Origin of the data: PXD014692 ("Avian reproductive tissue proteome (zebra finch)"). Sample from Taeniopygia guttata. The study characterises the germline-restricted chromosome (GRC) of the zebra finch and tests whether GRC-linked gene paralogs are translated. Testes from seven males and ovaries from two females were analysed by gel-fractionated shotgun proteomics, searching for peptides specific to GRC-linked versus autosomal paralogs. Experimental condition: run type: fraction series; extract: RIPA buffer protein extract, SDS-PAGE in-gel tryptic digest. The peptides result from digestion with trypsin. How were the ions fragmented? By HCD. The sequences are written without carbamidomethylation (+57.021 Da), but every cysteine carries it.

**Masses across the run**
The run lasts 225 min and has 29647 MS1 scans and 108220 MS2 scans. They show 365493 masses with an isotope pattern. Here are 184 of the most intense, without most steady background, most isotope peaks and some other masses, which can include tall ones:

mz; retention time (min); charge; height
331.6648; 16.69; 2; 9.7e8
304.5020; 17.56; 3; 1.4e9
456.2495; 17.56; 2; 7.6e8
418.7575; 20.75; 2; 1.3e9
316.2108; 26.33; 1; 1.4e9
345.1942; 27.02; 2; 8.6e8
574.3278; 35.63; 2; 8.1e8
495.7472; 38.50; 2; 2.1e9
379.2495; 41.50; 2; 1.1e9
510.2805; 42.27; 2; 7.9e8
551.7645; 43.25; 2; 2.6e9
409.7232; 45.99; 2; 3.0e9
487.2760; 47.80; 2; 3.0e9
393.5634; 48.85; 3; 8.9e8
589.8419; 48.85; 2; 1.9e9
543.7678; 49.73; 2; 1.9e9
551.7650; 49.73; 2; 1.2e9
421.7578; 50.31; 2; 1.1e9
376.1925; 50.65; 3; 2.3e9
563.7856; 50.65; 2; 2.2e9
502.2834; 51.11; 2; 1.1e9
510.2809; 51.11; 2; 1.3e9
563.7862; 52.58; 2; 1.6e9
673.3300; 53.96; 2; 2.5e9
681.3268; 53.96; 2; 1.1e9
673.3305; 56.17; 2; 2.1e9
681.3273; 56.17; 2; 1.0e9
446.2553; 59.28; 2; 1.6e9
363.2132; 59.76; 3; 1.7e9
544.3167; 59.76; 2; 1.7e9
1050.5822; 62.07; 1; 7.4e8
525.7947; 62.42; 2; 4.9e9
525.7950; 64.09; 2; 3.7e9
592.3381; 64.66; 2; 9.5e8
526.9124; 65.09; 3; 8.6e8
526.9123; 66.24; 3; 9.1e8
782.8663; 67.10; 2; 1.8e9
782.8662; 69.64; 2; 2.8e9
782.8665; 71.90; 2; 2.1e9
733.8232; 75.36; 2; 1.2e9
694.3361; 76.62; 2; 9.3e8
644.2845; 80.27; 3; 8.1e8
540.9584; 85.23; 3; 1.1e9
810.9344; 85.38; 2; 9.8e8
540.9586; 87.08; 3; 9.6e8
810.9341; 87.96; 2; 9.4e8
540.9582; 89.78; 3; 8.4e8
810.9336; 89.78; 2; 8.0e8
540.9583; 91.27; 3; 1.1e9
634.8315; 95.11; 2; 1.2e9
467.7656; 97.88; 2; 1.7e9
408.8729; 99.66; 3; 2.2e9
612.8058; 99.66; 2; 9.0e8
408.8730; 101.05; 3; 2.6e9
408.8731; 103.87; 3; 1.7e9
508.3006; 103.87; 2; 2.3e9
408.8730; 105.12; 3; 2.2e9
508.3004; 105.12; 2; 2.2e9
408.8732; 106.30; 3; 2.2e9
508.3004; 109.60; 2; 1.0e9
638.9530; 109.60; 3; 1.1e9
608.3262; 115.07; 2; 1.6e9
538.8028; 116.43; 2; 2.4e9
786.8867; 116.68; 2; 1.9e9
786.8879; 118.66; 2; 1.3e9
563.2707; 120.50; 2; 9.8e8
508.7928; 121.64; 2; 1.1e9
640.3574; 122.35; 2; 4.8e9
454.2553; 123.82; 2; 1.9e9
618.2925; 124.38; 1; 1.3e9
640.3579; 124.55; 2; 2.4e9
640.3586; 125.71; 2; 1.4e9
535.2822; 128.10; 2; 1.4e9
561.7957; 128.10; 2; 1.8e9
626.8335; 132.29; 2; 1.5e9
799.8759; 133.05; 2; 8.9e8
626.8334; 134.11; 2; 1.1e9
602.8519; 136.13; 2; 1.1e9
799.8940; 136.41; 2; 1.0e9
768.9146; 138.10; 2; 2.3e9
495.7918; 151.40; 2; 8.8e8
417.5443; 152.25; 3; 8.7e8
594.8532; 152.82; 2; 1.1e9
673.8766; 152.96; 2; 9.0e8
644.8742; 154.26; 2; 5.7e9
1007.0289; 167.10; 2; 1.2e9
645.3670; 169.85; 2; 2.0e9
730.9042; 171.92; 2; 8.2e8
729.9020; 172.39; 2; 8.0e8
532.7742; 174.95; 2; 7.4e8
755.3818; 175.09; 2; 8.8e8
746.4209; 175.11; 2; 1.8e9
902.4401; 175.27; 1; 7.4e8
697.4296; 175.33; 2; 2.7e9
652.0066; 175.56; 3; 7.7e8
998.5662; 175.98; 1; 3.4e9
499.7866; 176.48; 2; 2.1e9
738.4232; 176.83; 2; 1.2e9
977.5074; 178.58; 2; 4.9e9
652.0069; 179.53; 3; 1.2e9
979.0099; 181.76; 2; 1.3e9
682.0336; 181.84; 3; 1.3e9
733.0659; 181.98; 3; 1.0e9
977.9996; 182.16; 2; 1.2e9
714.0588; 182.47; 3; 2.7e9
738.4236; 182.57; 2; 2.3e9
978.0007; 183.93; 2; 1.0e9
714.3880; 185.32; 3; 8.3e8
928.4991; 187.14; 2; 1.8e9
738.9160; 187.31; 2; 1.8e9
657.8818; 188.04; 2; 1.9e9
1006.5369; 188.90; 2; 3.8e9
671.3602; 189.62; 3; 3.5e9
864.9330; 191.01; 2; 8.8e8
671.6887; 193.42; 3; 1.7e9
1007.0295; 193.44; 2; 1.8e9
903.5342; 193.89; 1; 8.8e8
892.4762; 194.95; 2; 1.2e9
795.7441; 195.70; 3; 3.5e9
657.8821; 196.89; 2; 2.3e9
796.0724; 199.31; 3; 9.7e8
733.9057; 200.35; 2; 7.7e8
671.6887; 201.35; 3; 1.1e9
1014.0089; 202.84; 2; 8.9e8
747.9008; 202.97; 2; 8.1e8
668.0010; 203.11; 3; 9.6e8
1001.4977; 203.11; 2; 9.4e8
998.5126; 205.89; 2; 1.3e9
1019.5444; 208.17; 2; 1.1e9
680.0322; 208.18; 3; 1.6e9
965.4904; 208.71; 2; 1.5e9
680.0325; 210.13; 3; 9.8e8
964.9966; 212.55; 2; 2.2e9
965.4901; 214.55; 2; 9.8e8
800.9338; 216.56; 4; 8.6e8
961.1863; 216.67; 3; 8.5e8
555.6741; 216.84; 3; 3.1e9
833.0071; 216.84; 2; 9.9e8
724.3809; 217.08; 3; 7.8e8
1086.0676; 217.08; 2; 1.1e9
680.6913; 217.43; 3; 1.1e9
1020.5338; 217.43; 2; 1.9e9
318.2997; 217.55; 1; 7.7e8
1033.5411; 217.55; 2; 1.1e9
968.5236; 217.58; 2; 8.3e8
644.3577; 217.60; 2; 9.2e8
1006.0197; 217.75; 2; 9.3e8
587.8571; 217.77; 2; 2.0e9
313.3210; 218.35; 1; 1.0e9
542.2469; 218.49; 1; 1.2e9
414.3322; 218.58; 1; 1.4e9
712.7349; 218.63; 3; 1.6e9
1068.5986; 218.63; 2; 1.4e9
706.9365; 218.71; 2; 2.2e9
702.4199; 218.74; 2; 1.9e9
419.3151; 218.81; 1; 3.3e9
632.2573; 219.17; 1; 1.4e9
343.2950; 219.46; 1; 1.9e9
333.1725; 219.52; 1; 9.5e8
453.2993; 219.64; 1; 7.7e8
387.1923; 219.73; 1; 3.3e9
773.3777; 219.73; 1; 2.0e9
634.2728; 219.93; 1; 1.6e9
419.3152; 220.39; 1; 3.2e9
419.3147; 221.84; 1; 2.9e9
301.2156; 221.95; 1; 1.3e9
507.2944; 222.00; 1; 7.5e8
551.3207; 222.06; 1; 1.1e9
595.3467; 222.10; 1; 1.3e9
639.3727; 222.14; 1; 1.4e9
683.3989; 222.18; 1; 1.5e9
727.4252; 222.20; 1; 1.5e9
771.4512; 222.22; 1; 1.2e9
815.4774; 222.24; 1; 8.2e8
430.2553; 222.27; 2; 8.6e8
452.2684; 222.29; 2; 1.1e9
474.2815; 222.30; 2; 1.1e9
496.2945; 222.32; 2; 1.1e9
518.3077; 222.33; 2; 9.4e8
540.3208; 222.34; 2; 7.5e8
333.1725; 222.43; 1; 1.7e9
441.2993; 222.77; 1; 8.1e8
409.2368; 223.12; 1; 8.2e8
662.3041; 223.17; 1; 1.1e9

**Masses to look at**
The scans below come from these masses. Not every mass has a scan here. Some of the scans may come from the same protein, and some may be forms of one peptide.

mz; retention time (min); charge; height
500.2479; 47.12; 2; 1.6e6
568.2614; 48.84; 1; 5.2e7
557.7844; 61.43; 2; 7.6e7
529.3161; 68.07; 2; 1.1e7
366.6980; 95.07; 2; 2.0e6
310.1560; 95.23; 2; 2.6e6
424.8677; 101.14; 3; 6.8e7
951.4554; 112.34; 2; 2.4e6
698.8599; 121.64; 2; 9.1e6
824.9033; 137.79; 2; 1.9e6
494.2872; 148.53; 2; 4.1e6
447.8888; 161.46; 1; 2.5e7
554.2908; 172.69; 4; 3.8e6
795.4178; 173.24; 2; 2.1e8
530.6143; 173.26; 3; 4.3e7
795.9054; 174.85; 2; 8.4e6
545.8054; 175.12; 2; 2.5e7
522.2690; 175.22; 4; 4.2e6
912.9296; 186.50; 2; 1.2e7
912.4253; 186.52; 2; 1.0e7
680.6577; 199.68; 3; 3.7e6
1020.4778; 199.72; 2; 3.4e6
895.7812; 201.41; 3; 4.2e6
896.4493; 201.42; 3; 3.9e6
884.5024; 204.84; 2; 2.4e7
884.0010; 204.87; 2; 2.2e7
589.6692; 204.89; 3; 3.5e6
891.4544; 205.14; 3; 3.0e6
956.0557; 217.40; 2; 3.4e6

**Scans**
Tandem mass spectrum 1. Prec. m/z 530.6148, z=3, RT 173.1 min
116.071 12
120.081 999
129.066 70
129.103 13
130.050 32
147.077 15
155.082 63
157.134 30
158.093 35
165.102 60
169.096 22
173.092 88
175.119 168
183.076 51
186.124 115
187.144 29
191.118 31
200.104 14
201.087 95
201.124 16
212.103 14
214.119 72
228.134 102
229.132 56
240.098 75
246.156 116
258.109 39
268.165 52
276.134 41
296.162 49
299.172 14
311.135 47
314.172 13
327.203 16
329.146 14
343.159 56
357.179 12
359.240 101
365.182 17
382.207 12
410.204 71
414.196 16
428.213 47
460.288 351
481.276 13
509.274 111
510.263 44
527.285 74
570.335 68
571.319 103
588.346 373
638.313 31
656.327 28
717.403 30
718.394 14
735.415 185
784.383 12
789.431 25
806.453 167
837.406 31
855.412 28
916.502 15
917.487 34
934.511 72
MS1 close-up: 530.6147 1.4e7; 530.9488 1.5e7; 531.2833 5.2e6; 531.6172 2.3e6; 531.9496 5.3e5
Peak annotations: 175.119 -> y1 +R, 246.156 -> y2 +A, 359.240 -> y3 +I, 460.288 -> y4 +T, 588.346 -> y5 +Q, 735.415 -> y6 +F, 806.453 -> y7 +A, 934.511 -> y8 +Q, 201.087 -> b2 +EA, 314.172 -> b3 +I, 428.213 -> b4 +N, 527.285 -> b5 +V, 656.327 -> b6 +E, 784.383 -> b7 +Q, 855.412 -> b8 +A, 158.093 -> y1-NH3, 229.132 -> y2-NH3, 570.335 -> y5-H2O, 571.319 -> y5-NH3, 717.403 -> y6-H2O, 718.394 -> y6-NH3, 789.431 -> y7-NH3, 916.502 -> y8-H2O, 917.487 -> y8-NH3, 183.076 -> b2-H2O, 296.162 -> b3-H2O, 410.204 -> b4-H2O, 509.274 -> b5-H2O, 638.313 -> b6-H2O, 837.406 -> b8-H2O, 173.092 -> a2, 186.124 -> internal NV-CO, 200.104 -> internal QA, 214.119 -> internal NV, 228.134 -> internal IN, 240.098 -> internal EQ-H2O, 258.109 -> internal EQ, 276.134 -> internal FQ, 299.172 -> internal AIN, 311.135 -> internal EQA-H2O, 327.203 -> internal INV, 329.146 -> internal EQA, 343.159 -> internal NVE, 357.179 -> internal VEQ, 120.081 -> imm. F
Peptide: EAINVEQAFQTIAR 0.99
From: RAB7A, member RAS oncogene family (RAB7A, H0ZBX9)

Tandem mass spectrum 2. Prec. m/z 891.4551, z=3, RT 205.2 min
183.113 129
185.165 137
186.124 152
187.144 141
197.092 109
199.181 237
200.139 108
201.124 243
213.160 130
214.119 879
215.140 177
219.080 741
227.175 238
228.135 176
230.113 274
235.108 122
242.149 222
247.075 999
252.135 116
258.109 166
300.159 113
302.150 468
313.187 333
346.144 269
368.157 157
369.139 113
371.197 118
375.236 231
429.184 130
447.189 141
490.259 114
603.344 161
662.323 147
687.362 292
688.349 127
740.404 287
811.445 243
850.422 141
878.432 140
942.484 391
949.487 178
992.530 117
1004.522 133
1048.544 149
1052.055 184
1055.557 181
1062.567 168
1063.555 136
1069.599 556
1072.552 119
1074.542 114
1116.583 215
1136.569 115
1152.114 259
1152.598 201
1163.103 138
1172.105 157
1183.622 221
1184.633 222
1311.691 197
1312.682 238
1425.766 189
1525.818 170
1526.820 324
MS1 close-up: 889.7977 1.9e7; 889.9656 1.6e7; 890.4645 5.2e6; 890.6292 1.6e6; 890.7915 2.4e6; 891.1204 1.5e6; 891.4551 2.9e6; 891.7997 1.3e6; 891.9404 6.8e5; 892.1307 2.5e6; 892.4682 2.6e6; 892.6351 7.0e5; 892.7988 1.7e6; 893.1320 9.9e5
Peak annotations: 375.236 -> y3 +SIR, 490.259 -> y4 +D, 603.344 -> y5 +L, 740.404 -> y6 +H, 811.445 -> y7 +A, 942.484 -> y8 +M, 1055.557 -> y9 +I, 1183.622 -> y10 +Q, 1311.691 -> y11 +Q, 1525.818 -> y13 +TL, 1048.544 -> y18++, 1163.103 -> y20++ +TQ, 247.075 -> b2 +DM, 346.144 -> b3 +V, 447.189 -> b4 +T, 1004.522 -> y17-NH3++, 429.184 -> b4-H2O, 219.080 -> a2, 1184.633 -> y10 isotope, 1526.820 -> y13 isotope
Peptide: DMVTQAQQ[+0.9840]EITLQQIMAHLDSIR selected as M+2 0.25 / DMVTQAQ[+0.9840]QEITLQQIMAHLDSIR selected as M+2 0.25 / DMVTQAQQEITLQQIMAHLDSIR selected as M+3 0.20 / DMVTQAQQEITLQ[+0.9840]QIMAHLDSIR selected as M+2 0.15
The 1 Da shift has two readings: isotope or deamidation.
From: Coiled-coil domain containing 90B (CCDC90B, A0A674HAT9)

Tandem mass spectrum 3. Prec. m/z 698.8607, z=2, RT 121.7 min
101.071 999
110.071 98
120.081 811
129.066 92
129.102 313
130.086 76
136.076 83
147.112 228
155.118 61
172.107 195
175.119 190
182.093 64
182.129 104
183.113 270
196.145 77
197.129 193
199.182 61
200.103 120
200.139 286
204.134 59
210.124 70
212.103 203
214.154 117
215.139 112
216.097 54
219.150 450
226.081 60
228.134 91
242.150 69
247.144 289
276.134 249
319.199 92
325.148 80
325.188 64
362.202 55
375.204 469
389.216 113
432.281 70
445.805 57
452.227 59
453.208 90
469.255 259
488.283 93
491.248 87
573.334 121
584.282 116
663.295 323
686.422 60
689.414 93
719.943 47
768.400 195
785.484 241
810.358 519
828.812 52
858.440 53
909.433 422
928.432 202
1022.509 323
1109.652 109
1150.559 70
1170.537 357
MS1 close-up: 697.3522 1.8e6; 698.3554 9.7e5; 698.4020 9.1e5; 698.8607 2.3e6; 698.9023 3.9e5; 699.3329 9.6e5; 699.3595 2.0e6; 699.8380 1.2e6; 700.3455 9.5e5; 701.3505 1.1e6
Peak annotations: 147.112 -> y1 +K, 362.202 -> y3 +NT, 491.248 -> y4 +E, 663.295 -> y6 +GD, 810.358 -> y7 +F, 909.433 -> y8 +V, 1022.509 -> y9 +I, 1150.559 -> y10 +Q, 247.144 -> b2 +VF, 375.204 -> b3 +Q, 488.283 -> b4 +I, 129.102 -> y1-H2O, 130.086 -> y1-NH3, 219.150 -> a2, 101.071 -> imm. Q, 120.081 -> imm. F
Peptide: VFQIVFGDENTK 0.99
From: Matrix AAA peptidase interacting protein 1 (MAIP1, H0ZJN0)
Further peaks fit a co-eluting peptide: QASPNIVIALAGNK, charge 2, m/z 698.40; its peaks: 200.103 -> b2, 389.216 -> y4, 573.334 -> y6, 686.422 -> y7, 785.484 -> y8

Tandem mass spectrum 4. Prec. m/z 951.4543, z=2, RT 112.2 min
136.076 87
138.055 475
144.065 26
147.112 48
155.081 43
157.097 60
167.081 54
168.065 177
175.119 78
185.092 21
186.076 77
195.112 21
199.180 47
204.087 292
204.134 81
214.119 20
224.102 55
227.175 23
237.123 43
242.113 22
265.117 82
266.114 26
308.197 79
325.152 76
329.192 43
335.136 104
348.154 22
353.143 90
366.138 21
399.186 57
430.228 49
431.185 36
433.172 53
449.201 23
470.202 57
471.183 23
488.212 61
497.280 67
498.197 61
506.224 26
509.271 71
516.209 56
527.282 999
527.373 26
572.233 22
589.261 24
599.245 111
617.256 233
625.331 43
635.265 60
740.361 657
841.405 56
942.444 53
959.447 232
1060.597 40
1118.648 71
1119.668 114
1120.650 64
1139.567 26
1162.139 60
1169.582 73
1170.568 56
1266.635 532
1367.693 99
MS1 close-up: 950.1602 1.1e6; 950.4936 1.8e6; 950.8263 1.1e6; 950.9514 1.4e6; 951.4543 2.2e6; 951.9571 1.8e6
Peak annotations: 147.112 -> y1 +K, 204.134 -> y2 +G, 430.228 -> y4 +PE, 527.282 -> y5 +P, 959.447 -> y9, 1169.582 -> y11 +PL, 1266.635 -> y12 +P, 1367.693 -> y13 +T, 635.265 -> b6, 509.271 -> y5-H2O, 266.114 -> b3-H2O, 353.143 -> b4-H2O, 516.209 -> b5-H2O, 617.256 -> b6-H2O, 155.081 -> internal GP, 157.097 -> internal PS-CO, 167.081 -> internal PS-H2O, 185.092 -> internal PS, 195.112 -> internal PP, 224.102 -> internal GPS-H2O, 237.123 -> internal YT-CO, 242.113 -> internal GPS, 265.117 -> internal YT, 308.197 -> internal PPL, 348.154 -> internal PSY, 433.172 -> internal PGYD, 449.201 -> internal PSYT, 625.331 -> internal PPLPGY, 136.076 -> imm. Y
Peptide: EGPSYTPPLPGYDPPEGK selected as M+1 0.90
From: Large ribosomal subunit protein mL40 (MRPL40, H0ZDX7)

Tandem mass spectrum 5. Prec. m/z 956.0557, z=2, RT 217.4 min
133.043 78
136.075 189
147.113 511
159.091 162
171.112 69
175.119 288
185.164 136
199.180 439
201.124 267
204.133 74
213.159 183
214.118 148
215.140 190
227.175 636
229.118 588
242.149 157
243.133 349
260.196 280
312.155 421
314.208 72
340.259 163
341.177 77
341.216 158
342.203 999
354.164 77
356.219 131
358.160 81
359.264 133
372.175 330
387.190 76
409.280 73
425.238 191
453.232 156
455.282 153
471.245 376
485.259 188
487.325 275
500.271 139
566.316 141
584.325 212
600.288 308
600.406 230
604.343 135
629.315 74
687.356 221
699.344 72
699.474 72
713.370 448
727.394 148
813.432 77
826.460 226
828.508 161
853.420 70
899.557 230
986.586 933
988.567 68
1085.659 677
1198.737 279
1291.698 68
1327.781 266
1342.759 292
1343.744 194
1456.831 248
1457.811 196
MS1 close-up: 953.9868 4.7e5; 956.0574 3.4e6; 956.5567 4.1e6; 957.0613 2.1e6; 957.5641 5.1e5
Peak annotations: 147.113 -> y1 +K, 260.196 -> y2 +L, 359.264 -> y3 +V, 487.325 -> y4 +Q, 600.406 -> y5 +L, 699.474 -> y6 +V, 828.508 -> y7 +E, 899.557 -> y8 +A, 986.586 -> y9 +S, 1085.659 -> y10 +V, 1198.737 -> y11 +L, 1327.781 -> y12 +E, 1456.831 -> y13 +E, 229.118 -> b2 +LD, 342.203 -> b3 +L, 455.282 -> b4 +L, 584.325 -> b5 +E, 713.370 -> b6 +E, 826.460 -> b7 +L, 566.316 -> b5-H2O, 201.124 -> a2, 314.208 -> a3, 185.164 -> internal LV-CO, 199.180 -> internal LL-CO, 213.159 -> internal LV, 215.140 -> internal LE-CO, 227.175 -> internal LL, 242.149 -> internal LQ, 243.133 -> internal LE, 341.216 -> internal VLQ, 354.164 -> internal LEE-H2O, 356.219 -> internal LLE, 372.175 -> internal LEE, 387.190 -> internal VSAE, 471.245 -> internal DLLE, 485.259 -> internal LLEE
Peptide: LDLLEELVSAEVLQVLK 0.99
From: Matrix AAA peptidase interacting protein 1 (MAIP1, H0ZJN0)

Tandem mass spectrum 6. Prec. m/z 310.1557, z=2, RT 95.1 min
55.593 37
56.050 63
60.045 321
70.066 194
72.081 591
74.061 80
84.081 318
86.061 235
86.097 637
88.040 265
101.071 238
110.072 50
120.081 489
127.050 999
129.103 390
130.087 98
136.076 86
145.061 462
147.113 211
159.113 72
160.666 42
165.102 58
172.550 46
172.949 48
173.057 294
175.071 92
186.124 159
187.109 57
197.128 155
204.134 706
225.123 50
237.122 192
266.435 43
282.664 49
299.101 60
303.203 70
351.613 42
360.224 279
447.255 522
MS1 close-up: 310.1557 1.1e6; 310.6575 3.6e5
Peak annotations: 147.113 -> y1 +K, 204.134 -> y2 +G, 303.203 -> y3 +V, 360.224 -> y4 +G, 447.255 -> y5 +S, 173.057 -> b2 +GD, 129.103 -> y1-H2O, 130.087 -> y1-NH3, 186.124 -> y2-H2O, 187.109 -> y2-NH3, 299.101 -> b4-H2O, 145.061 -> a2, 60.045 -> imm. S, 72.081 -> imm. V, 84.081 -> imm. K-NH3, 88.040 -> imm. D
Peptide: GDSGVGK 0.99
From: RAB7A, member RAS oncogene family (RAB7A, H0ZBX9)

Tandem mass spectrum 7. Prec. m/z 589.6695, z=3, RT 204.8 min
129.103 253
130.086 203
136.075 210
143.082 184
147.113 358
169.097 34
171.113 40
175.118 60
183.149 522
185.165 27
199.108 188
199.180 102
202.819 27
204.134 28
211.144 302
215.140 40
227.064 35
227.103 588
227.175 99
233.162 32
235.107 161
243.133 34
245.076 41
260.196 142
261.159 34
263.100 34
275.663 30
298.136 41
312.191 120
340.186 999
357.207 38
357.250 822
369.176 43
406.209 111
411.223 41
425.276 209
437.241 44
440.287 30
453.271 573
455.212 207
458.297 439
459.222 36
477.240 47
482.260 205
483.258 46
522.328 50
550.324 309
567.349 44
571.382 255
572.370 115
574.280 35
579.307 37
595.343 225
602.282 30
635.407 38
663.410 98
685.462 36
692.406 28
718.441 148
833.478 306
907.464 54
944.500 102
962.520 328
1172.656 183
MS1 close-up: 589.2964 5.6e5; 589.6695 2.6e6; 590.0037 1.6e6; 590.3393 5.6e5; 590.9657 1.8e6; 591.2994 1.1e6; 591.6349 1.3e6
Peak annotations: 147.113 -> y1 +K, 260.196 -> y2 +L, 357.250 -> y3 +P, 458.297 -> y4 +T, 571.382 -> y5 +I, 833.478 -> y7 +DF, 962.520 -> y8 +E, 1172.656 -> y10 +PI, 143.082 -> b2 +AA, 369.176 -> b4 +PE, 482.260 -> b5 +L, 595.343 -> b6 +I, 692.406 -> b7 +P, 129.103 -> y1-H2O, 130.086 -> y1-NH3, 440.287 -> y4-H2O, 944.500 -> y8-H2O, 567.349 -> a6, 312.191 -> internal ITP, 340.186 -> internal PEL, 411.223 -> internal APEL, 425.276 -> internal ITPL, 453.271 -> internal PELI, 455.212 -> internal PIED, 550.324 -> internal PELIP, 602.282 -> internal PIEDF, 663.410 -> internal PELIPI
Peptide: AAPELIPIEDFITPLK 0.99
From: Large ribosomal subunit protein mL40 (MRPL40, H0ZDX7)

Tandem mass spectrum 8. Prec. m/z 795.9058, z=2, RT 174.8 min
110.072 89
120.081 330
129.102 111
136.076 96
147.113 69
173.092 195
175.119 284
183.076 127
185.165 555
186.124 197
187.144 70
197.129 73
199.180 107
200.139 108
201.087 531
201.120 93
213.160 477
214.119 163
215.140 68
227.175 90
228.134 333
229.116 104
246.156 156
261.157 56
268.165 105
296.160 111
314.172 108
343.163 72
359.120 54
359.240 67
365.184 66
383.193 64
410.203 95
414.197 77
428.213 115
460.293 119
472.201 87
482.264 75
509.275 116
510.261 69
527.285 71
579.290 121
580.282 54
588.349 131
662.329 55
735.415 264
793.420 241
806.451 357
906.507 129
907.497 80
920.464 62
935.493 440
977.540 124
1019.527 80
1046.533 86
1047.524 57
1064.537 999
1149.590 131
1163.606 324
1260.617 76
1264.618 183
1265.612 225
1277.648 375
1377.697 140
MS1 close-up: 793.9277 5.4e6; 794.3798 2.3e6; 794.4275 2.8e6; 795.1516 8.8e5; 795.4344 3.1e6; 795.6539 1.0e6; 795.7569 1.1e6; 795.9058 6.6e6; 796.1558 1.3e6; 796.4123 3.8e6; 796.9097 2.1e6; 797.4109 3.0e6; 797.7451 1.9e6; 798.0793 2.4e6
Relative to scan 1, the neutral mass is about 0.97 Da heavier. The peaks in common include that scan's b5, y1, y2, y3, y4, y5, y6 and y7. Shifted by that mass: that scan's y8 to 935.493.
Peak annotations: 175.119 -> y1 +R, 246.156 -> y2 +A, 359.240 -> y3 +I, 460.293 -> y4 +T, 588.349 -> y5 +Q, 735.415 -> y6 +F, 806.451 -> y7 +A, 935.493 -> y8 +Q[+0.9840], 1064.537 -> y9 +E, 1163.606 -> y10 +V, 1277.648 -> y11 +N, 201.087 -> b2 +EA, 314.172 -> b3 +I, 428.213 -> b4 +N, 527.285 -> b5 +V, 1046.533 -> y9-H2O, 1260.617 -> y11-NH3, 183.076 -> b2-H2O, 296.160 -> b3-H2O, 410.203 -> b4-H2O, 509.275 -> b5-H2O, 510.261 -> b5-NH3, 173.092 -> a2, 186.124 -> internal NV-CO, 187.144 -> internal TI-CO, 197.129 -> internal TI-H2O, 200.139 -> internal IN-CO, 214.119 -> internal NV, 215.140 -> internal TI, 228.134 -> internal IN, 229.116 -> internal VE, 343.163 -> internal NVE, 472.201 -> internal NVEQ[+0.9840], 120.081 -> imm. F
Peptide: EAINVEQ[+0.9840]AFQTIAR 0.99
From: RAB7A, member RAS oncogene family (RAB7A, H0ZBX9)

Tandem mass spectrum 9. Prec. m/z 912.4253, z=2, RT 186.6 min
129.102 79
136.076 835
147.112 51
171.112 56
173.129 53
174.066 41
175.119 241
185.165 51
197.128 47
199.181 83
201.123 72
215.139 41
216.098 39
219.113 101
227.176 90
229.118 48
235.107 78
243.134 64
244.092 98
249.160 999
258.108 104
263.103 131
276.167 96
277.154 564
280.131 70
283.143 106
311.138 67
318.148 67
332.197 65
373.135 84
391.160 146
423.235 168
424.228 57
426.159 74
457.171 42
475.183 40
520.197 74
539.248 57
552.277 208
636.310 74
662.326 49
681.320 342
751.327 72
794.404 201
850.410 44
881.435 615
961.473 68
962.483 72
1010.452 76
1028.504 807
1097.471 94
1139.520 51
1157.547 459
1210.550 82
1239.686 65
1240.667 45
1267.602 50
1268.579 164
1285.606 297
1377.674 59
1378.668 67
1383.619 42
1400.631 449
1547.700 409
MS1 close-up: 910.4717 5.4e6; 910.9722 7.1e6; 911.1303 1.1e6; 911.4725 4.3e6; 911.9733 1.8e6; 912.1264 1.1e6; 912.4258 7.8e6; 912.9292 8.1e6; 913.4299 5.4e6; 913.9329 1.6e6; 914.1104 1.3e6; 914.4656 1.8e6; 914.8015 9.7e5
Peak annotations: 175.119 -> y1 +R, 276.167 -> y2 +T, 423.235 -> y3 +F, 552.277 -> y4 +E, 681.320 -> y5 +E, 794.404 -> y6 +I, 881.435 -> y7 +S, 1028.504 -> y8 +F, 1157.547 -> y9 +E, 1285.606 -> y10 +Q, 1400.631 -> y11 +D, 1547.700 -> y12 +F, 277.154 -> b2 +LY, 424.228 -> b3 +F, 539.248 -> b4 +D, 1267.602 -> y10-H2O, 1268.579 -> y10-NH3, 1383.619 -> b11-H2O, 249.160 -> a2, 173.129 -> internal SI-CO, 201.123 -> internal SI, 215.139 -> internal IE-CO, 216.098 -> internal DQ-CO, 235.107 -> internal FS, 243.134 -> internal IE, 244.092 -> internal DQ, 258.108 -> internal QE, 263.103 -> internal FD, 283.143 -> internal YF-CO, 311.138 -> internal YF, 373.135 -> internal DQE, 391.160 -> internal FDQ, 136.076 -> imm. Y
Peptide: LYFDQEFSIEEFTR 0.99
From: Matrix AAA peptidase interacting protein 1 (MAIP1, H0ZJN0)

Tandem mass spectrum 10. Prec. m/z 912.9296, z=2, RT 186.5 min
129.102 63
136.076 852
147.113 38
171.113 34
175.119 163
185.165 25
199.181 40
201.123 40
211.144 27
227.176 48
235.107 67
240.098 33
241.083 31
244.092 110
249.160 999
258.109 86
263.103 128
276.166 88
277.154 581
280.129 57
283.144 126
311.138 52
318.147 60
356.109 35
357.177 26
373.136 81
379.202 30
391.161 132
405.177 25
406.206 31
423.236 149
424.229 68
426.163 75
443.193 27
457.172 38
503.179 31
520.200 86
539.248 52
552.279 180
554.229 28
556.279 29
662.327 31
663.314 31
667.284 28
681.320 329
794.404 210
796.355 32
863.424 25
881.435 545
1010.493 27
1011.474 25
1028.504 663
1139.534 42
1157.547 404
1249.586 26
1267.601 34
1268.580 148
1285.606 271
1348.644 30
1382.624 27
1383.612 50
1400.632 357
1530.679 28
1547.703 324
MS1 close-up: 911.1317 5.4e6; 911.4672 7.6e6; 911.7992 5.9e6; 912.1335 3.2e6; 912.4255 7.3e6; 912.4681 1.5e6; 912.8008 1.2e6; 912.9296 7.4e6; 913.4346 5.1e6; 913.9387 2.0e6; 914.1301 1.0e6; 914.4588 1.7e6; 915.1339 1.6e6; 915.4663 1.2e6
Peak annotations: 175.119 -> y1 +R, 276.166 -> y2 +T, 423.236 -> y3 +F, 552.279 -> y4 +E, 681.320 -> y5 +E, 794.404 -> y6 +I, 881.435 -> y7 +S, 1028.504 -> y8 +F, 1157.547 -> y9 +E, 1285.606 -> y10 +Q, 1400.632 -> y11 +D, 1547.703 -> y12 +F, 277.154 -> b2 +LY, 539.248 -> b4 +FD, 796.355 -> b6 +QE, 663.314 -> y5-H2O, 863.424 -> y7-H2O, 1010.493 -> y8-H2O, 1011.474 -> y8-NH3, 1139.534 -> y9-H2O, 1267.601 -> y10-H2O, 1268.580 -> y10-NH3, 1382.624 -> y11-H2O, 1383.612 -> b11-H2O, 1530.679 -> b12-H2O, 249.160 -> a2, 201.123 -> internal SI, 235.107 -> internal FS, 240.098 -> internal QE-H2O, 244.092 -> internal DQ, 258.109 -> internal QE, 263.103 -> internal FD, 283.144 -> internal YF-CO, 311.138 -> internal YF, 373.136 -> internal DQE, 391.161 -> internal FDQ, 405.177 -> internal QEF, 426.163 -> internal YFD, 520.200 -> internal FDQE, 136.076 -> imm. Y
Peptide: LYFDQEFSIEEFTR selected as M+1 0.99
From: Matrix AAA peptidase interacting protein 1 (MAIP1, H0ZJN0)

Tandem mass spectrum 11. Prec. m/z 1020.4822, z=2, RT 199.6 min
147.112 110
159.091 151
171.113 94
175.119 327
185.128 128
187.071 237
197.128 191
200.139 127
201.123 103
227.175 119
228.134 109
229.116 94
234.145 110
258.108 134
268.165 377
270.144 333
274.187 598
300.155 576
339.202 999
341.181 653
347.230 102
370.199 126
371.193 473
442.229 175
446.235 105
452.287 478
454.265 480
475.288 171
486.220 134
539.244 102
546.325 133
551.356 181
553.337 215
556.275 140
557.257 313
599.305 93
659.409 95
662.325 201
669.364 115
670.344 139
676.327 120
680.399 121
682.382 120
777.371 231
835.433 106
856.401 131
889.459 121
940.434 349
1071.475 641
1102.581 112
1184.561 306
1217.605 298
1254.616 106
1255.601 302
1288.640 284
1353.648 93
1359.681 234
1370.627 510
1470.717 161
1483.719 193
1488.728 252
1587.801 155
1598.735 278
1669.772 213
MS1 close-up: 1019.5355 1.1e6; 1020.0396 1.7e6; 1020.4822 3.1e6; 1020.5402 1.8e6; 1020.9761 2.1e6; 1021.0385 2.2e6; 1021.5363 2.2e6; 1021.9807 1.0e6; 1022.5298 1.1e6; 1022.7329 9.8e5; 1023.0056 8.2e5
Peak annotations: 175.119 -> y1 +R, 274.187 -> y2 +V, 446.235 -> y4 +GD, 676.327 -> y6 +TE, 777.371 -> y7 +T, 940.434 -> y8 +Y, 1071.475 -> y9 +M, 1184.561 -> y10 +I, 1255.601 -> y11 +A, 1370.627 -> y12 +D, 1483.719 -> y13 +I, 1598.735 -> y14 +D, 1669.772 -> y15 +A, 187.071 -> b2 +DA, 300.155 -> b3 +L, 371.193 -> b4 +A, 442.229 -> b5 +A, 557.257 -> b6 +D, 670.344 -> b7 +I, 856.401 -> b9 +DA, 539.244 -> b6-H2O, 185.128 -> internal AL, 201.123 -> internal DI-CO, 229.116 -> internal DI, 258.108 -> internal AAD
Peptide: DALAADIDAIMYTTEGDVR 0.99
From: Matrix AAA peptidase interacting protein 1 (MAIP1, H0ZJN0)

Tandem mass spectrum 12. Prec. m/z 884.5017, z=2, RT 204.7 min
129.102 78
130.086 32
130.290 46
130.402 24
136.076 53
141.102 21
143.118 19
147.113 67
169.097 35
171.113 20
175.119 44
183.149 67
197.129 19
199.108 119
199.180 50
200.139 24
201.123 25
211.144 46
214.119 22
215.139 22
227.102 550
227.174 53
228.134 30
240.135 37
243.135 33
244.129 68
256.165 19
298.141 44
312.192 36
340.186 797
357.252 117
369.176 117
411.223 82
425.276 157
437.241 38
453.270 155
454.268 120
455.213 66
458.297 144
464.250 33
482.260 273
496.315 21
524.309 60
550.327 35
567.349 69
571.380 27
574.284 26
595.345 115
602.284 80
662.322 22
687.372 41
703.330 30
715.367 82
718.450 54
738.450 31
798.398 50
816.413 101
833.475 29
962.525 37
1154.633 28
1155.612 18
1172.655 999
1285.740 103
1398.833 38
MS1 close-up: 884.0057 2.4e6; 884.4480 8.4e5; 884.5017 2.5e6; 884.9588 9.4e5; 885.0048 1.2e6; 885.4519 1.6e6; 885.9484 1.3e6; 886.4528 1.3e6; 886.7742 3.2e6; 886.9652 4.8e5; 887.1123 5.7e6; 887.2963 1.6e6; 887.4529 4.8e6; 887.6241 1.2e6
Peak annotations: 147.113 -> y1 +K, 357.252 -> y3 +PL, 458.297 -> y4 +T, 571.380 -> y5 +I, 718.450 -> y6 +F, 833.475 -> y7 +D, 962.525 -> y8 +E, 1172.655 -> y10 +PI, 1285.740 -> y11 +I, 1398.833 -> y12 +L, 240.135 -> b3 +AAP, 369.176 -> b4 +E, 482.260 -> b5 +L, 595.345 -> b6 +I, 129.102 -> y1-H2O, 130.086 -> y1-NH3, 1154.633 -> y10-H2O, 464.250 -> b5-H2O, 454.268 -> a5, 567.349 -> a6, 298.141 -> internal APE, 312.192 -> internal ITP, 340.186 -> internal PEL, 411.223 -> internal APEL, 425.276 -> internal ITPL, 453.270 -> internal PELI, 455.213 -> internal PIED, 550.327 -> internal PELIP, 602.284 -> internal PIEDF, 715.367 -> internal PIEDFI
Peptide: AAPELIPIEDFITPLK selected as M+1 0.99
From: Large ribosomal subunit protein mL40 (MRPL40, H0ZDX7)

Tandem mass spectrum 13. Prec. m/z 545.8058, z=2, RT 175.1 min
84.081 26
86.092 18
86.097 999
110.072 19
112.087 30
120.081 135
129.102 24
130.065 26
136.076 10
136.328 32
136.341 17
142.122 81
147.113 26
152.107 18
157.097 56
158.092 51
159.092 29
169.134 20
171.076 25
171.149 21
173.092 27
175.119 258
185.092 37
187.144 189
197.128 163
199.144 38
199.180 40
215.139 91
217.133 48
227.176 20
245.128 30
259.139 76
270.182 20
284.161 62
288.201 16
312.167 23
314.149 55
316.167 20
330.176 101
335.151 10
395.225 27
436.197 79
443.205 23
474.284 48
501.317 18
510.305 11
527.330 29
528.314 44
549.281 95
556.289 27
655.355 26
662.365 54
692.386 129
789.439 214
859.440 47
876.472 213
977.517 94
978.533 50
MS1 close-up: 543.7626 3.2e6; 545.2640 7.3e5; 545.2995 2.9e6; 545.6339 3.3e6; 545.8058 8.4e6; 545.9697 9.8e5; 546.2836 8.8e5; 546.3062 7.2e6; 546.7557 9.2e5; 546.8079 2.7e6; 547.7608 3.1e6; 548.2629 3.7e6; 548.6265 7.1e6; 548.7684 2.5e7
Peak annotations: 175.119 -> y1 +R, 288.201 -> y2 +L, 474.284 -> y3 +W, 692.386 -> y5 +FA, 789.439 -> y6 +P, 395.225 -> y6++, 876.472 -> y7 +S, 977.517 -> y8 +T, 215.139 -> b2 +IT, 158.092 -> y1-NH3, 859.440 -> y7-NH3, 197.128 -> b2-H2O, 284.161 -> b3-H2O, 187.144 -> a2, 157.097 -> internal SP-CO, 185.092 -> internal SP, 217.133 -> internal PF-CO, 245.128 -> internal PF, 316.167 -> internal PFA, 86.097 -> imm. L/I, 112.087 -> imm. R-NH3, 120.081 -> imm. F, 159.092 -> imm. W
Peptide: ITSPFAWLR 0.99
From: Matrix AAA peptidase interacting protein 1 (MAIP1, H0ZJN0)

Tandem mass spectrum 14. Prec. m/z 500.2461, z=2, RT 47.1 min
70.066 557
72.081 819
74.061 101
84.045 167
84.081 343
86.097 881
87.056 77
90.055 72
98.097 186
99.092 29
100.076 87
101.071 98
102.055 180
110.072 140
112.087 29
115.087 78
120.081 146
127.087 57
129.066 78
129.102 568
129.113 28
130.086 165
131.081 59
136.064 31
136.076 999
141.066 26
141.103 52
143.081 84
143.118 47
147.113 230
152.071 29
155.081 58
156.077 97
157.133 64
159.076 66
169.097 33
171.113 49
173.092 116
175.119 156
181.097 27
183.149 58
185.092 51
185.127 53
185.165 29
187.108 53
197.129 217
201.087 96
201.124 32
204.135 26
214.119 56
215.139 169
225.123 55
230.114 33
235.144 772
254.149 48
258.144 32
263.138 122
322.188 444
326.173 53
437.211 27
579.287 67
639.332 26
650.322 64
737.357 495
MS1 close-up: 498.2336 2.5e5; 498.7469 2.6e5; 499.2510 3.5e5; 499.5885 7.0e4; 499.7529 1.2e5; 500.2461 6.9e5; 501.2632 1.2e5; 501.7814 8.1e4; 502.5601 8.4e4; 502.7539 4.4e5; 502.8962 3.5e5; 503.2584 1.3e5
Peak annotations: 175.119 -> y1 +R, 322.188 -> y2 +F, 437.211 -> y3 +D, 579.287 -> y5 +AA, 650.322 -> y6 +A, 737.357 -> y7 +S, 263.138 -> b2 +YV, 235.144 -> a2, 115.087 -> internal AA-CO, 131.081 -> internal SA-CO, 141.066 -> internal SA-H2O, 143.081 -> internal AA, 159.076 -> internal SA, 169.097 -> internal VS-H2O, 187.108 -> internal VS, 214.119 -> internal AAA, 230.114 -> internal SAA, 258.144 -> internal VSA, 72.081 -> imm. V, 112.087 -> imm. R-NH3, 120.081 -> imm. F, 129.113 -> imm. R, 136.076 -> imm. Y
Peptide: YVSAAADFR 0.99
From: PDZK1 interacting protein 1 (H0ZDY1)

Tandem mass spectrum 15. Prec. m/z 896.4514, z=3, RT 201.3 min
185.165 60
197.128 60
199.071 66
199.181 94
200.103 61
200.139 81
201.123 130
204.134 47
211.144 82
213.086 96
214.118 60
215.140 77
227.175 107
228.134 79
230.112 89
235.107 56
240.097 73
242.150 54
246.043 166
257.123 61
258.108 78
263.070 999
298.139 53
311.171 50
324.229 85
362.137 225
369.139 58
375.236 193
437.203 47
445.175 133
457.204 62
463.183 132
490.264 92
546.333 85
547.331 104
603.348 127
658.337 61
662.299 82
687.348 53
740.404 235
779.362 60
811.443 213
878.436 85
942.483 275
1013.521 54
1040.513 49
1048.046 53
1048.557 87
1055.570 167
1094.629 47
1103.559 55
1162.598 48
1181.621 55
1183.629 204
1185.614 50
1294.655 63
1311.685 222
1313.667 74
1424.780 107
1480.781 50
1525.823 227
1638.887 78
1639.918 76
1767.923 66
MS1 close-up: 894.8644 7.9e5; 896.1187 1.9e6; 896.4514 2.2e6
Peak annotations: 375.236 -> y3 +SIR, 490.264 -> y4 +D, 603.348 -> y5 +L, 740.404 -> y6 +H, 811.443 -> y7 +A, 942.483 -> y8 +M, 1055.570 -> y9 +I, 1183.629 -> y10 +Q, 1311.685 -> y11 +Q, 1424.780 -> y12 +L, 1525.823 -> y13 +T, 1638.887 -> y14 +I, 1767.923 -> y15 +E, 1048.046 -> y18++ +AQQ, 1162.598 -> y20++ +TQ, 263.070 -> b2 +DM[+15.9949], 362.137 -> b3 +V, 463.183 -> b4 +T, 1294.655 -> y11-NH3, 1103.559 -> y19-NH3++, 199.071 -> b2-CH4SO, 298.139 -> b3-CH4SO, 445.175 -> b4-H2O, 197.128 -> internal IT-H2O, 200.103 -> internal QA, 201.123 -> internal VT, 215.140 -> internal IT, 230.112 -> internal TQ, 240.097 -> internal QE-H2O, 242.150 -> internal LQ, 257.123 -> internal QQ, 258.108 -> internal QE, 457.204 -> internal AQQE, 1048.557 -> y18++ isotope
Peptide: DM[+15.9949]VTQAQQEITLQQIMAHLDSIR selected as M+2 0.99
From: Coiled-coil domain containing 90B (CCDC90B, A0A674HAT9)

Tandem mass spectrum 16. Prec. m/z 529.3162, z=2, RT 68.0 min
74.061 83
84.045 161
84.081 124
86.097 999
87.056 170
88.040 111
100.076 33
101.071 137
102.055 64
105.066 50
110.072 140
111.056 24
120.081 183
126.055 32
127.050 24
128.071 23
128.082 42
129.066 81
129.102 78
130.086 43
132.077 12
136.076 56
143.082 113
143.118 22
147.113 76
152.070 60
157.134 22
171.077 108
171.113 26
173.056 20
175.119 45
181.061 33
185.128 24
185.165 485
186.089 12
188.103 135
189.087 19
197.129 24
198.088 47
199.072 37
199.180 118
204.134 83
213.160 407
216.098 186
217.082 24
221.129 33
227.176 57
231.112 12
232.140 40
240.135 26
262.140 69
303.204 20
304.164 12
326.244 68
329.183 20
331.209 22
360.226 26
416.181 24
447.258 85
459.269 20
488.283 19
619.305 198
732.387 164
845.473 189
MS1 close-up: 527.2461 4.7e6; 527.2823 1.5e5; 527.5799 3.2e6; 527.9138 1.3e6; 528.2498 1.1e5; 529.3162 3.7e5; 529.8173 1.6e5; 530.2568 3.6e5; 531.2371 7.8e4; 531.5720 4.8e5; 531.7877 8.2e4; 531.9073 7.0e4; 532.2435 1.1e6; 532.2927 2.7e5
Against scan 6, the neutral mass is about 438.32 Da heavier. Shared peaks include scan 6's y1, y2, y3, y4 and y5.
Peak annotations: 147.113 -> y1 +K, 204.134 -> y2 +G, 303.204 -> y3 +V, 360.226 -> y4 +G, 447.258 -> y5 +S, 619.305 -> y7 +GD, 732.387 -> y8 +L, 845.473 -> y9 +I, 213.160 -> b2 +VI, 326.244 -> b3 +I, 129.102 -> y1-H2O, 130.086 -> y1-NH3, 185.165 -> a2, 143.118 -> internal LG-CO, 171.113 -> internal LG, 173.056 -> internal GD, 199.180 -> internal II-CO, 227.176 -> internal II, 84.081 -> imm. K-NH3, 86.097 -> imm. L/I, 88.040 -> imm. D
Peptide: VIILGDSGVGK 0.99
From: RAB7A, member RAS oncogene family (RAB7A, H0ZBX9)

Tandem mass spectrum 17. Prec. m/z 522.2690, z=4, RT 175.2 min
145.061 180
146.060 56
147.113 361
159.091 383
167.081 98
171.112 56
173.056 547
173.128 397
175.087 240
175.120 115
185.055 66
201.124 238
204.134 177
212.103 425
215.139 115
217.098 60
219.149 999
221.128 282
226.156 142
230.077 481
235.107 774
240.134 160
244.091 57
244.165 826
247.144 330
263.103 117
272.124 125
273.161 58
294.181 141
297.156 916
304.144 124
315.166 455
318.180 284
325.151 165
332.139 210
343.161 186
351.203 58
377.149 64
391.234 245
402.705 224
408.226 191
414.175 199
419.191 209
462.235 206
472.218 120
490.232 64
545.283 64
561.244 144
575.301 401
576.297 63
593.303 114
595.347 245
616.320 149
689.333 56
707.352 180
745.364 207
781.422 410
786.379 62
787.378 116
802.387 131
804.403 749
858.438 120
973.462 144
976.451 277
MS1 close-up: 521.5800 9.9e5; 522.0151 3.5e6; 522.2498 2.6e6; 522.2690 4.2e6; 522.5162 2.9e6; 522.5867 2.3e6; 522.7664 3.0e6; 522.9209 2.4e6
Peak annotations: 147.113 -> y1 +K, 204.134 -> y2 +G, 351.203 -> y3 +F, 408.226 -> y4 +G, 545.283 -> y5 +H, 616.320 -> y6 +A, 745.364 -> y7 +E, 201.124 -> b2 +VT, 173.128 -> a2
Peptide: VTFDTHALVQDLEAHGFGK selected as M+1 0.90
From: Coiled-coil domain containing 90B (CCDC90B, A0A674HAT9)

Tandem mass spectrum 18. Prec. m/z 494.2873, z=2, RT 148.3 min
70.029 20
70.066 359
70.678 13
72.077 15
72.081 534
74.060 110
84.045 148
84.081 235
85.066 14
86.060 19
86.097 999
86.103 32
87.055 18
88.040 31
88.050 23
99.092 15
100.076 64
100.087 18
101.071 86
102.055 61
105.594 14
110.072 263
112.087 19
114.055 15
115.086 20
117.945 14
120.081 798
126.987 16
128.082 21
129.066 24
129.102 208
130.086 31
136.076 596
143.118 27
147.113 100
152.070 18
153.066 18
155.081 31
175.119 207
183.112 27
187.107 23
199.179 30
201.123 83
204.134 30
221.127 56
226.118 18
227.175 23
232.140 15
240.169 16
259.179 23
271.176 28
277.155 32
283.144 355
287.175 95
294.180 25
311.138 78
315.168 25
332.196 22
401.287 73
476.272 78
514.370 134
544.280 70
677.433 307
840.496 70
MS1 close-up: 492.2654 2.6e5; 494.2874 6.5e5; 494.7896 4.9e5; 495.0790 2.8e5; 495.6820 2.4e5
Peak annotations: 175.119 -> y1 +R, 401.287 -> y3 +LI, 514.370 -> y4 +L, 677.433 -> y5 +Y, 840.496 -> y6 +Y, 311.138 -> b2 +FY, 271.176 -> y2-NH3, 283.144 -> a2, 199.179 -> internal LL-CO, 227.175 -> internal LL, 277.155 -> internal YL, 86.097 -> imm. L/I, 112.087 -> imm. R-NH3, 120.081 -> imm. F, 136.076 -> imm. Y
Peptide: FYYLLIR 0.95
From: Matrix AAA peptidase interacting protein 1 (MAIP1, H0ZJN0)

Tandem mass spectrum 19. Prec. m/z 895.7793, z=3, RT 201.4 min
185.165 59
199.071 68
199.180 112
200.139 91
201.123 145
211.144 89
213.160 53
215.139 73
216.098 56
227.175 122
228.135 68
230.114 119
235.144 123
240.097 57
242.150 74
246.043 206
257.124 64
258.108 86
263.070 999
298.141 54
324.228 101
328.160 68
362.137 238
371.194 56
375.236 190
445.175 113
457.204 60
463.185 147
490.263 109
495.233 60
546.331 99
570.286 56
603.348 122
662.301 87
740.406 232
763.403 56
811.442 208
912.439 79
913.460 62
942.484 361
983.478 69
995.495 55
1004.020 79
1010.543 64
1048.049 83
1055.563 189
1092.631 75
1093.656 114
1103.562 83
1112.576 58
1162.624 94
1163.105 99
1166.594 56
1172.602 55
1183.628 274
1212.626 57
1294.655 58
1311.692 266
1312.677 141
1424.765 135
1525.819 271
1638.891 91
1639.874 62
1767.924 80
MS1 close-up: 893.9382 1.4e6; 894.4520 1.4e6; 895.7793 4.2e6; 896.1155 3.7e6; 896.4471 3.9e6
Peak annotations: 375.236 -> y3 +SIR, 490.263 -> y4 +D, 603.348 -> y5 +L, 740.406 -> y6 +H, 811.442 -> y7 +A, 942.484 -> y8 +M, 1055.563 -> y9 +I, 1183.628 -> y10 +Q, 1311.692 -> y11 +Q, 1424.765 -> y12 +L, 1525.819 -> y13 +T, 763.403 -> y13++, 1638.891 -> y14 +I, 1767.924 -> y15 +E, 1048.049 -> y18++ +AQQ, 1162.624 -> y20++ +TQ, 263.070 -> b2 +DM[+15.9949], 362.137 -> b3 +V, 463.185 -> b4 +T, 1166.594 -> y10-NH3, 1294.655 -> y11-NH3, 1004.020 -> y17-NH3++, 1103.562 -> y19-NH3++, 199.071 -> b2-CH4SO, 298.141 -> b3-CH4SO, 445.175 -> b4-H2O, 201.123 -> internal VT, 215.139 -> internal IT, 230.114 -> internal TQ, 240.097 -> internal QE-H2O, 242.150 -> internal LQ, 257.124 -> internal QQ, 258.108 -> internal QE, 328.160 -> internal QAQ, 371.194 -> internal QEI, 457.204 -> internal AQQE
Peptide: DM[+15.9949]VTQAQQEITLQQIMAHLDSIR 0.99
From: Coiled-coil domain containing 90B (CCDC90B, A0A674HAT9)

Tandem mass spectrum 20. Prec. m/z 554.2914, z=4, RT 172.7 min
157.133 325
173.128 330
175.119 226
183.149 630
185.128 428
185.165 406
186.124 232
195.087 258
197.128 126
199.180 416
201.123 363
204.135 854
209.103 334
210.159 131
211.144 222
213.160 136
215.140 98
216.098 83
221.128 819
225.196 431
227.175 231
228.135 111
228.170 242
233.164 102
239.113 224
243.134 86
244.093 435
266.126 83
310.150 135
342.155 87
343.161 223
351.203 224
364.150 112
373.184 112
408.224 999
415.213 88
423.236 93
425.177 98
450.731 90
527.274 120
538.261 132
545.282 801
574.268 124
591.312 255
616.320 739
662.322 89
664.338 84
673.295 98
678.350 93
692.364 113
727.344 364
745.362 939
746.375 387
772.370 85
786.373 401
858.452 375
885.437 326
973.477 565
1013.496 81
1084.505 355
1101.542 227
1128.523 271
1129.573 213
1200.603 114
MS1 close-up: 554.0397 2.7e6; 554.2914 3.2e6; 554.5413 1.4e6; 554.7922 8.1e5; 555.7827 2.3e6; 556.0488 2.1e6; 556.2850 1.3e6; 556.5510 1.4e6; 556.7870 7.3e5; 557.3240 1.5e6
Peak annotations: 204.135 -> y2 +GK, 351.203 -> y3 +F, 408.224 -> y4 +G, 545.282 -> y5 +H, 616.320 -> y6 +A, 745.362 -> y7 +E, 373.184 -> y7++, 858.452 -> y8 +L, 973.477 -> y9 +D, 1101.542 -> y10 +Q, 1200.603 -> y11 +V, 228.170 -> b2 +KV, 591.312 -> b5 +TFD, 692.364 -> b6 +T, 415.213 -> b7++ +H, 450.731 -> b8++ +A, 678.350 -> b12++, 186.124 -> y2-H2O, 727.344 -> y7-H2O, 1084.505 -> y10-NH3, 210.159 -> b2-H2O, 211.144 -> b2-NH3, 157.133 -> internal AL-CO, 173.128 -> internal VT-CO, 185.128 -> internal AL, 185.165 -> internal LV-CO, 195.087 -> internal HG, 201.123 -> internal VT, 209.103 -> internal HA, 213.160 -> internal LV, 215.140 -> internal LE-CO, 216.098 -> internal QD-CO, 228.135 -> internal VQ, 239.113 -> internal TH, 243.134 -> internal LE, 244.093 -> internal QD, 266.126 -> internal AHG, 310.150 -> internal THA, 342.155 -> internal HGF, 343.161 -> internal VQD, 364.150 -> internal TFD, 423.236 -> internal THAL, 425.177 -> internal DTHA
Peptide: KVTFDTHALVQDLEAHGFGK selected as M+1 0.99
From: Coiled-coil domain containing 90B (CCDC90B, A0A674HAT9)

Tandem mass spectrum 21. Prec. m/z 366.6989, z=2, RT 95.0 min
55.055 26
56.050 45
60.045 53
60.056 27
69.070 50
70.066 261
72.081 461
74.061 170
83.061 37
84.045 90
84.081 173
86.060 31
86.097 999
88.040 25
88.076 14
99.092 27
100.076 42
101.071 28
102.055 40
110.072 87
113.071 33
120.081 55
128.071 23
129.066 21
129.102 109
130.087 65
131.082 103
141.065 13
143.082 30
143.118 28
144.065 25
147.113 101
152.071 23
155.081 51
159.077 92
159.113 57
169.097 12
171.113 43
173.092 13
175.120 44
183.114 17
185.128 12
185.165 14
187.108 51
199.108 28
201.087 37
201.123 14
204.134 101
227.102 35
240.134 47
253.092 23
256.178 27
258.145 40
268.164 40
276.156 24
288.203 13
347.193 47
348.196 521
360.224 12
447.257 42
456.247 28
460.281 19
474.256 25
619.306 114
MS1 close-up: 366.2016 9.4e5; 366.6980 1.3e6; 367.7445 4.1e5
Peak annotations: 147.113 -> y1 +K, 204.134 -> y2 +G, 360.224 -> y4 +GV, 447.257 -> y5 +S, 619.306 -> y7 +GD, 171.113 -> b2 +IG, 129.102 -> y1-H2O, 130.087 -> y1-NH3, 187.108 -> y2-NH3, 143.118 -> a2, 258.145 -> a3, 60.045 -> imm. S, 72.081 -> imm. V, 84.081 -> imm. K-NH3, 86.097 -> imm. L/I, 88.040 -> imm. D
Peptide: IGDSGVGK 0.45 / LGDSGVGK 0.45
The sequence fits with Ile and with Leu.
From: RAB7A, member RAS oncogene family (RAB7A, H0ZBX9)

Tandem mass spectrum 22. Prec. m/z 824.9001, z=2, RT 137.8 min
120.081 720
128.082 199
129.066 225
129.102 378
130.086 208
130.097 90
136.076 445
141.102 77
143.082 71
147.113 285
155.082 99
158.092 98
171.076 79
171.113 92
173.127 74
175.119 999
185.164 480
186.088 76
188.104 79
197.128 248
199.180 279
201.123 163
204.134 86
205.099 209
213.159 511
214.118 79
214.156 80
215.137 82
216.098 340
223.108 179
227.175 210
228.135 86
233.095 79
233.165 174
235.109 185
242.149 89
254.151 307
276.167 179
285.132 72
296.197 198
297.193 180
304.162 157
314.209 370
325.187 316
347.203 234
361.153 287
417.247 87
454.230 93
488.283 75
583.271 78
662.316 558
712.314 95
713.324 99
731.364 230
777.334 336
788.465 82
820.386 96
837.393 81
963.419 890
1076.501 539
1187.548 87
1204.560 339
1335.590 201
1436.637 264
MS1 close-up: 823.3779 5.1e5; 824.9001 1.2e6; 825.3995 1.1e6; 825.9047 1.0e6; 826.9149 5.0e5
Peak annotations: 175.119 -> y1 +R, 304.162 -> y2 +E, 662.316 -> y6, 777.334 -> y7 +D, 963.419 -> y8 +W, 1076.501 -> y9 +I, 1204.560 -> y10 +Q, 1335.590 -> y11 +M, 1436.637 -> y12 +T, 213.159 -> b2 +LV, 314.209 -> b3 +T, 158.092 -> y1-NH3, 1187.548 -> y10-NH3, 296.197 -> b3-H2O, 185.164 -> a2, 129.066 -> internal AG, 173.127 -> internal VT-CO, 201.123 -> internal VT, 205.099 -> internal TM-CO, 214.156 -> internal QI-CO, 233.095 -> internal TM, 242.149 -> internal QI, 361.153 -> internal TMQ
Peptide: LVTMQIWDTAGQ[+0.9840]ER 0.95
From: RAB7A, member RAS oncogene family (RAB7A, H0ZBX9)

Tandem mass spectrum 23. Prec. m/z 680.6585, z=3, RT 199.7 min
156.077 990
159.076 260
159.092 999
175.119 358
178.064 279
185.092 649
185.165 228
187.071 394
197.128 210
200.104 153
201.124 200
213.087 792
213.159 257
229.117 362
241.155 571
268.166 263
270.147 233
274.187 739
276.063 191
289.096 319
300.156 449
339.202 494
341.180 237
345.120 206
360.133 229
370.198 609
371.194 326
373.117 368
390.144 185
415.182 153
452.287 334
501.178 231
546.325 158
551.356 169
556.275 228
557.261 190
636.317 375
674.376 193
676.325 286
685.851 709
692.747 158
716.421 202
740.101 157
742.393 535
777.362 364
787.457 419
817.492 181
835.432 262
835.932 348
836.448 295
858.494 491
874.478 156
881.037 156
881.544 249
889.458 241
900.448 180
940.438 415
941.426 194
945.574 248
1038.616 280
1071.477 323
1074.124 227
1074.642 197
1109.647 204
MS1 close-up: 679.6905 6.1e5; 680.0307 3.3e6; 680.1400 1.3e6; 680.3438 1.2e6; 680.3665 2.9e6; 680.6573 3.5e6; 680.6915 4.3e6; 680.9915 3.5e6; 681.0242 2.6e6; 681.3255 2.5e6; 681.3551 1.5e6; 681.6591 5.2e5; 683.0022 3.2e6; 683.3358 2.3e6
The same neutral mass as scan 11, at another charge and at about the same time. The peaks in common include scan 11's b3, b4, b6, y1, y2, y6, y8 and y9.
Peak annotations: 175.119 -> y1 +R, 274.187 -> y2 +V, 676.325 -> y6, 940.438 -> y8 +YT, 1071.477 -> y9 +M, 187.071 -> b2 +DA, 300.156 -> b3 +L, 371.194 -> b4 +A, 557.261 -> b6 +AD, 159.076 -> a2
Peptide: DALAADIDAIMYTTEGDVR 0.99
From: Matrix AAA peptidase interacting protein 1 (MAIP1, H0ZJN0)

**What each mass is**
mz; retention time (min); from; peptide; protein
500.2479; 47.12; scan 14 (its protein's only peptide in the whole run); YVSAAADFR; PDZK1 interacting protein 1 (H0ZDY1) (rests on one peptide)
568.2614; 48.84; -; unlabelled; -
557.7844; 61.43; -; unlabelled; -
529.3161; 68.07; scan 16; VIILGDSGVGK; RAB7A
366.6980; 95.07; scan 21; IGDSGVGK (I or L uncertain); RAB7A
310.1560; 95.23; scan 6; GDSGVGK; RAB7A
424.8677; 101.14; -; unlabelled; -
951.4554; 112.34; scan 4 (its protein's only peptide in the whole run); EGPSYTPPLPGYDPPEGK selected as M+1; MRPL40 (rests on one peptide)
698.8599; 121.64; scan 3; VFQIVFGDENTK; MAIP1
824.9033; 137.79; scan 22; LVTMQIWDTAGQ[+0.9840]ER; RAB7A
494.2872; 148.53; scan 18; FYYLLIR; MAIP1
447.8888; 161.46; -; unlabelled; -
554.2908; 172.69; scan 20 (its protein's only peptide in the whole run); KVTFDTHALVQDLEAHGFGK selected as M+1; CCDC90B (rests on one peptide)
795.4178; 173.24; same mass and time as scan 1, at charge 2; EAINVEQAFQTIAR; RAB7A
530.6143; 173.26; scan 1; EAINVEQAFQTIAR; RAB7A
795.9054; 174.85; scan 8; EAINVEQ[+0.9840]AFQTIAR; RAB7A
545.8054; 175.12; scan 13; ITSPFAWLR; MAIP1
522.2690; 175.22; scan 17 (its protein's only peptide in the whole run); VTFDTHALVQDLEAHGFGK selected as M+1; CCDC90B (rests on one peptide)
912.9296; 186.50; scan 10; LYFDQEFSIEEFTR selected as M+1; MAIP1
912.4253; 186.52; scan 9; LYFDQEFSIEEFTR; MAIP1
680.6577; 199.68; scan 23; DALAADIDAIMYTTEGDVR; MAIP1
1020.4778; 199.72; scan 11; DALAADIDAIMYTTEGDVR; MAIP1
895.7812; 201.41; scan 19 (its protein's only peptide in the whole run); DM[+15.9949]VTQAQQEITLQQIMAHLDSIR; CCDC90B (rests on one peptide)
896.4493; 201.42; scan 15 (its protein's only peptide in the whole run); DM[+15.9949]VTQAQQEITLQQIMAHLDSIR selected as M+2; CCDC90B (rests on one peptide)
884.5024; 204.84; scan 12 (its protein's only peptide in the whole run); AAPELIPIEDFITPLK selected as M+1; MRPL40 (rests on one peptide)
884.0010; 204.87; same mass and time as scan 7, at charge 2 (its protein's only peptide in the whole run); AAPELIPIEDFITPLK; MRPL40 (rests on one peptide)
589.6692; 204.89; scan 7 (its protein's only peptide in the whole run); AAPELIPIEDFITPLK; MRPL40 (rests on one peptide)
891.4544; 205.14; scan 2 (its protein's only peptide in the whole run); DMVTQAQQ[+0.9840]EITLQQIMAHLDSIR selected as M+2 (uncertain); CCDC90B (rests on one peptide)
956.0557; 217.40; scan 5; LDLLEELVSAEVLQVLK; MAIP1

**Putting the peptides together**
- Scans 1, 6, 8, 16, 21 and 22: 5 peptides of RAB7A, member RAS oncogene family (RAB7A, H0ZBX9). These scans cover residues 11-21, 56-69 and 160-173 of its 209 residues.
- Scans 2, 15, 17, 19 and 20: 3 peptides of Coiled-coil domain containing 90B (CCDC90B, A0A674HAT9). These scans cover residues 69-88 and 112-134 of its 265 residues.
- Scans 3, 5, 9, 10, 11, 13, 18 and 23: 6 peptides of Matrix AAA peptidase interacting protein 1 (MAIP1, H0ZJN0). These scans cover residues 69-77, 80-100, 118-134, 146-164 and 199-210 of its 246 residues.
- Scans 4, 7 and 12: 2 peptides of Large ribosomal subunit protein mL40 (MRPL40, H0ZDX7). These scans cover residues 74-89 and 170-187 of its 197 residues.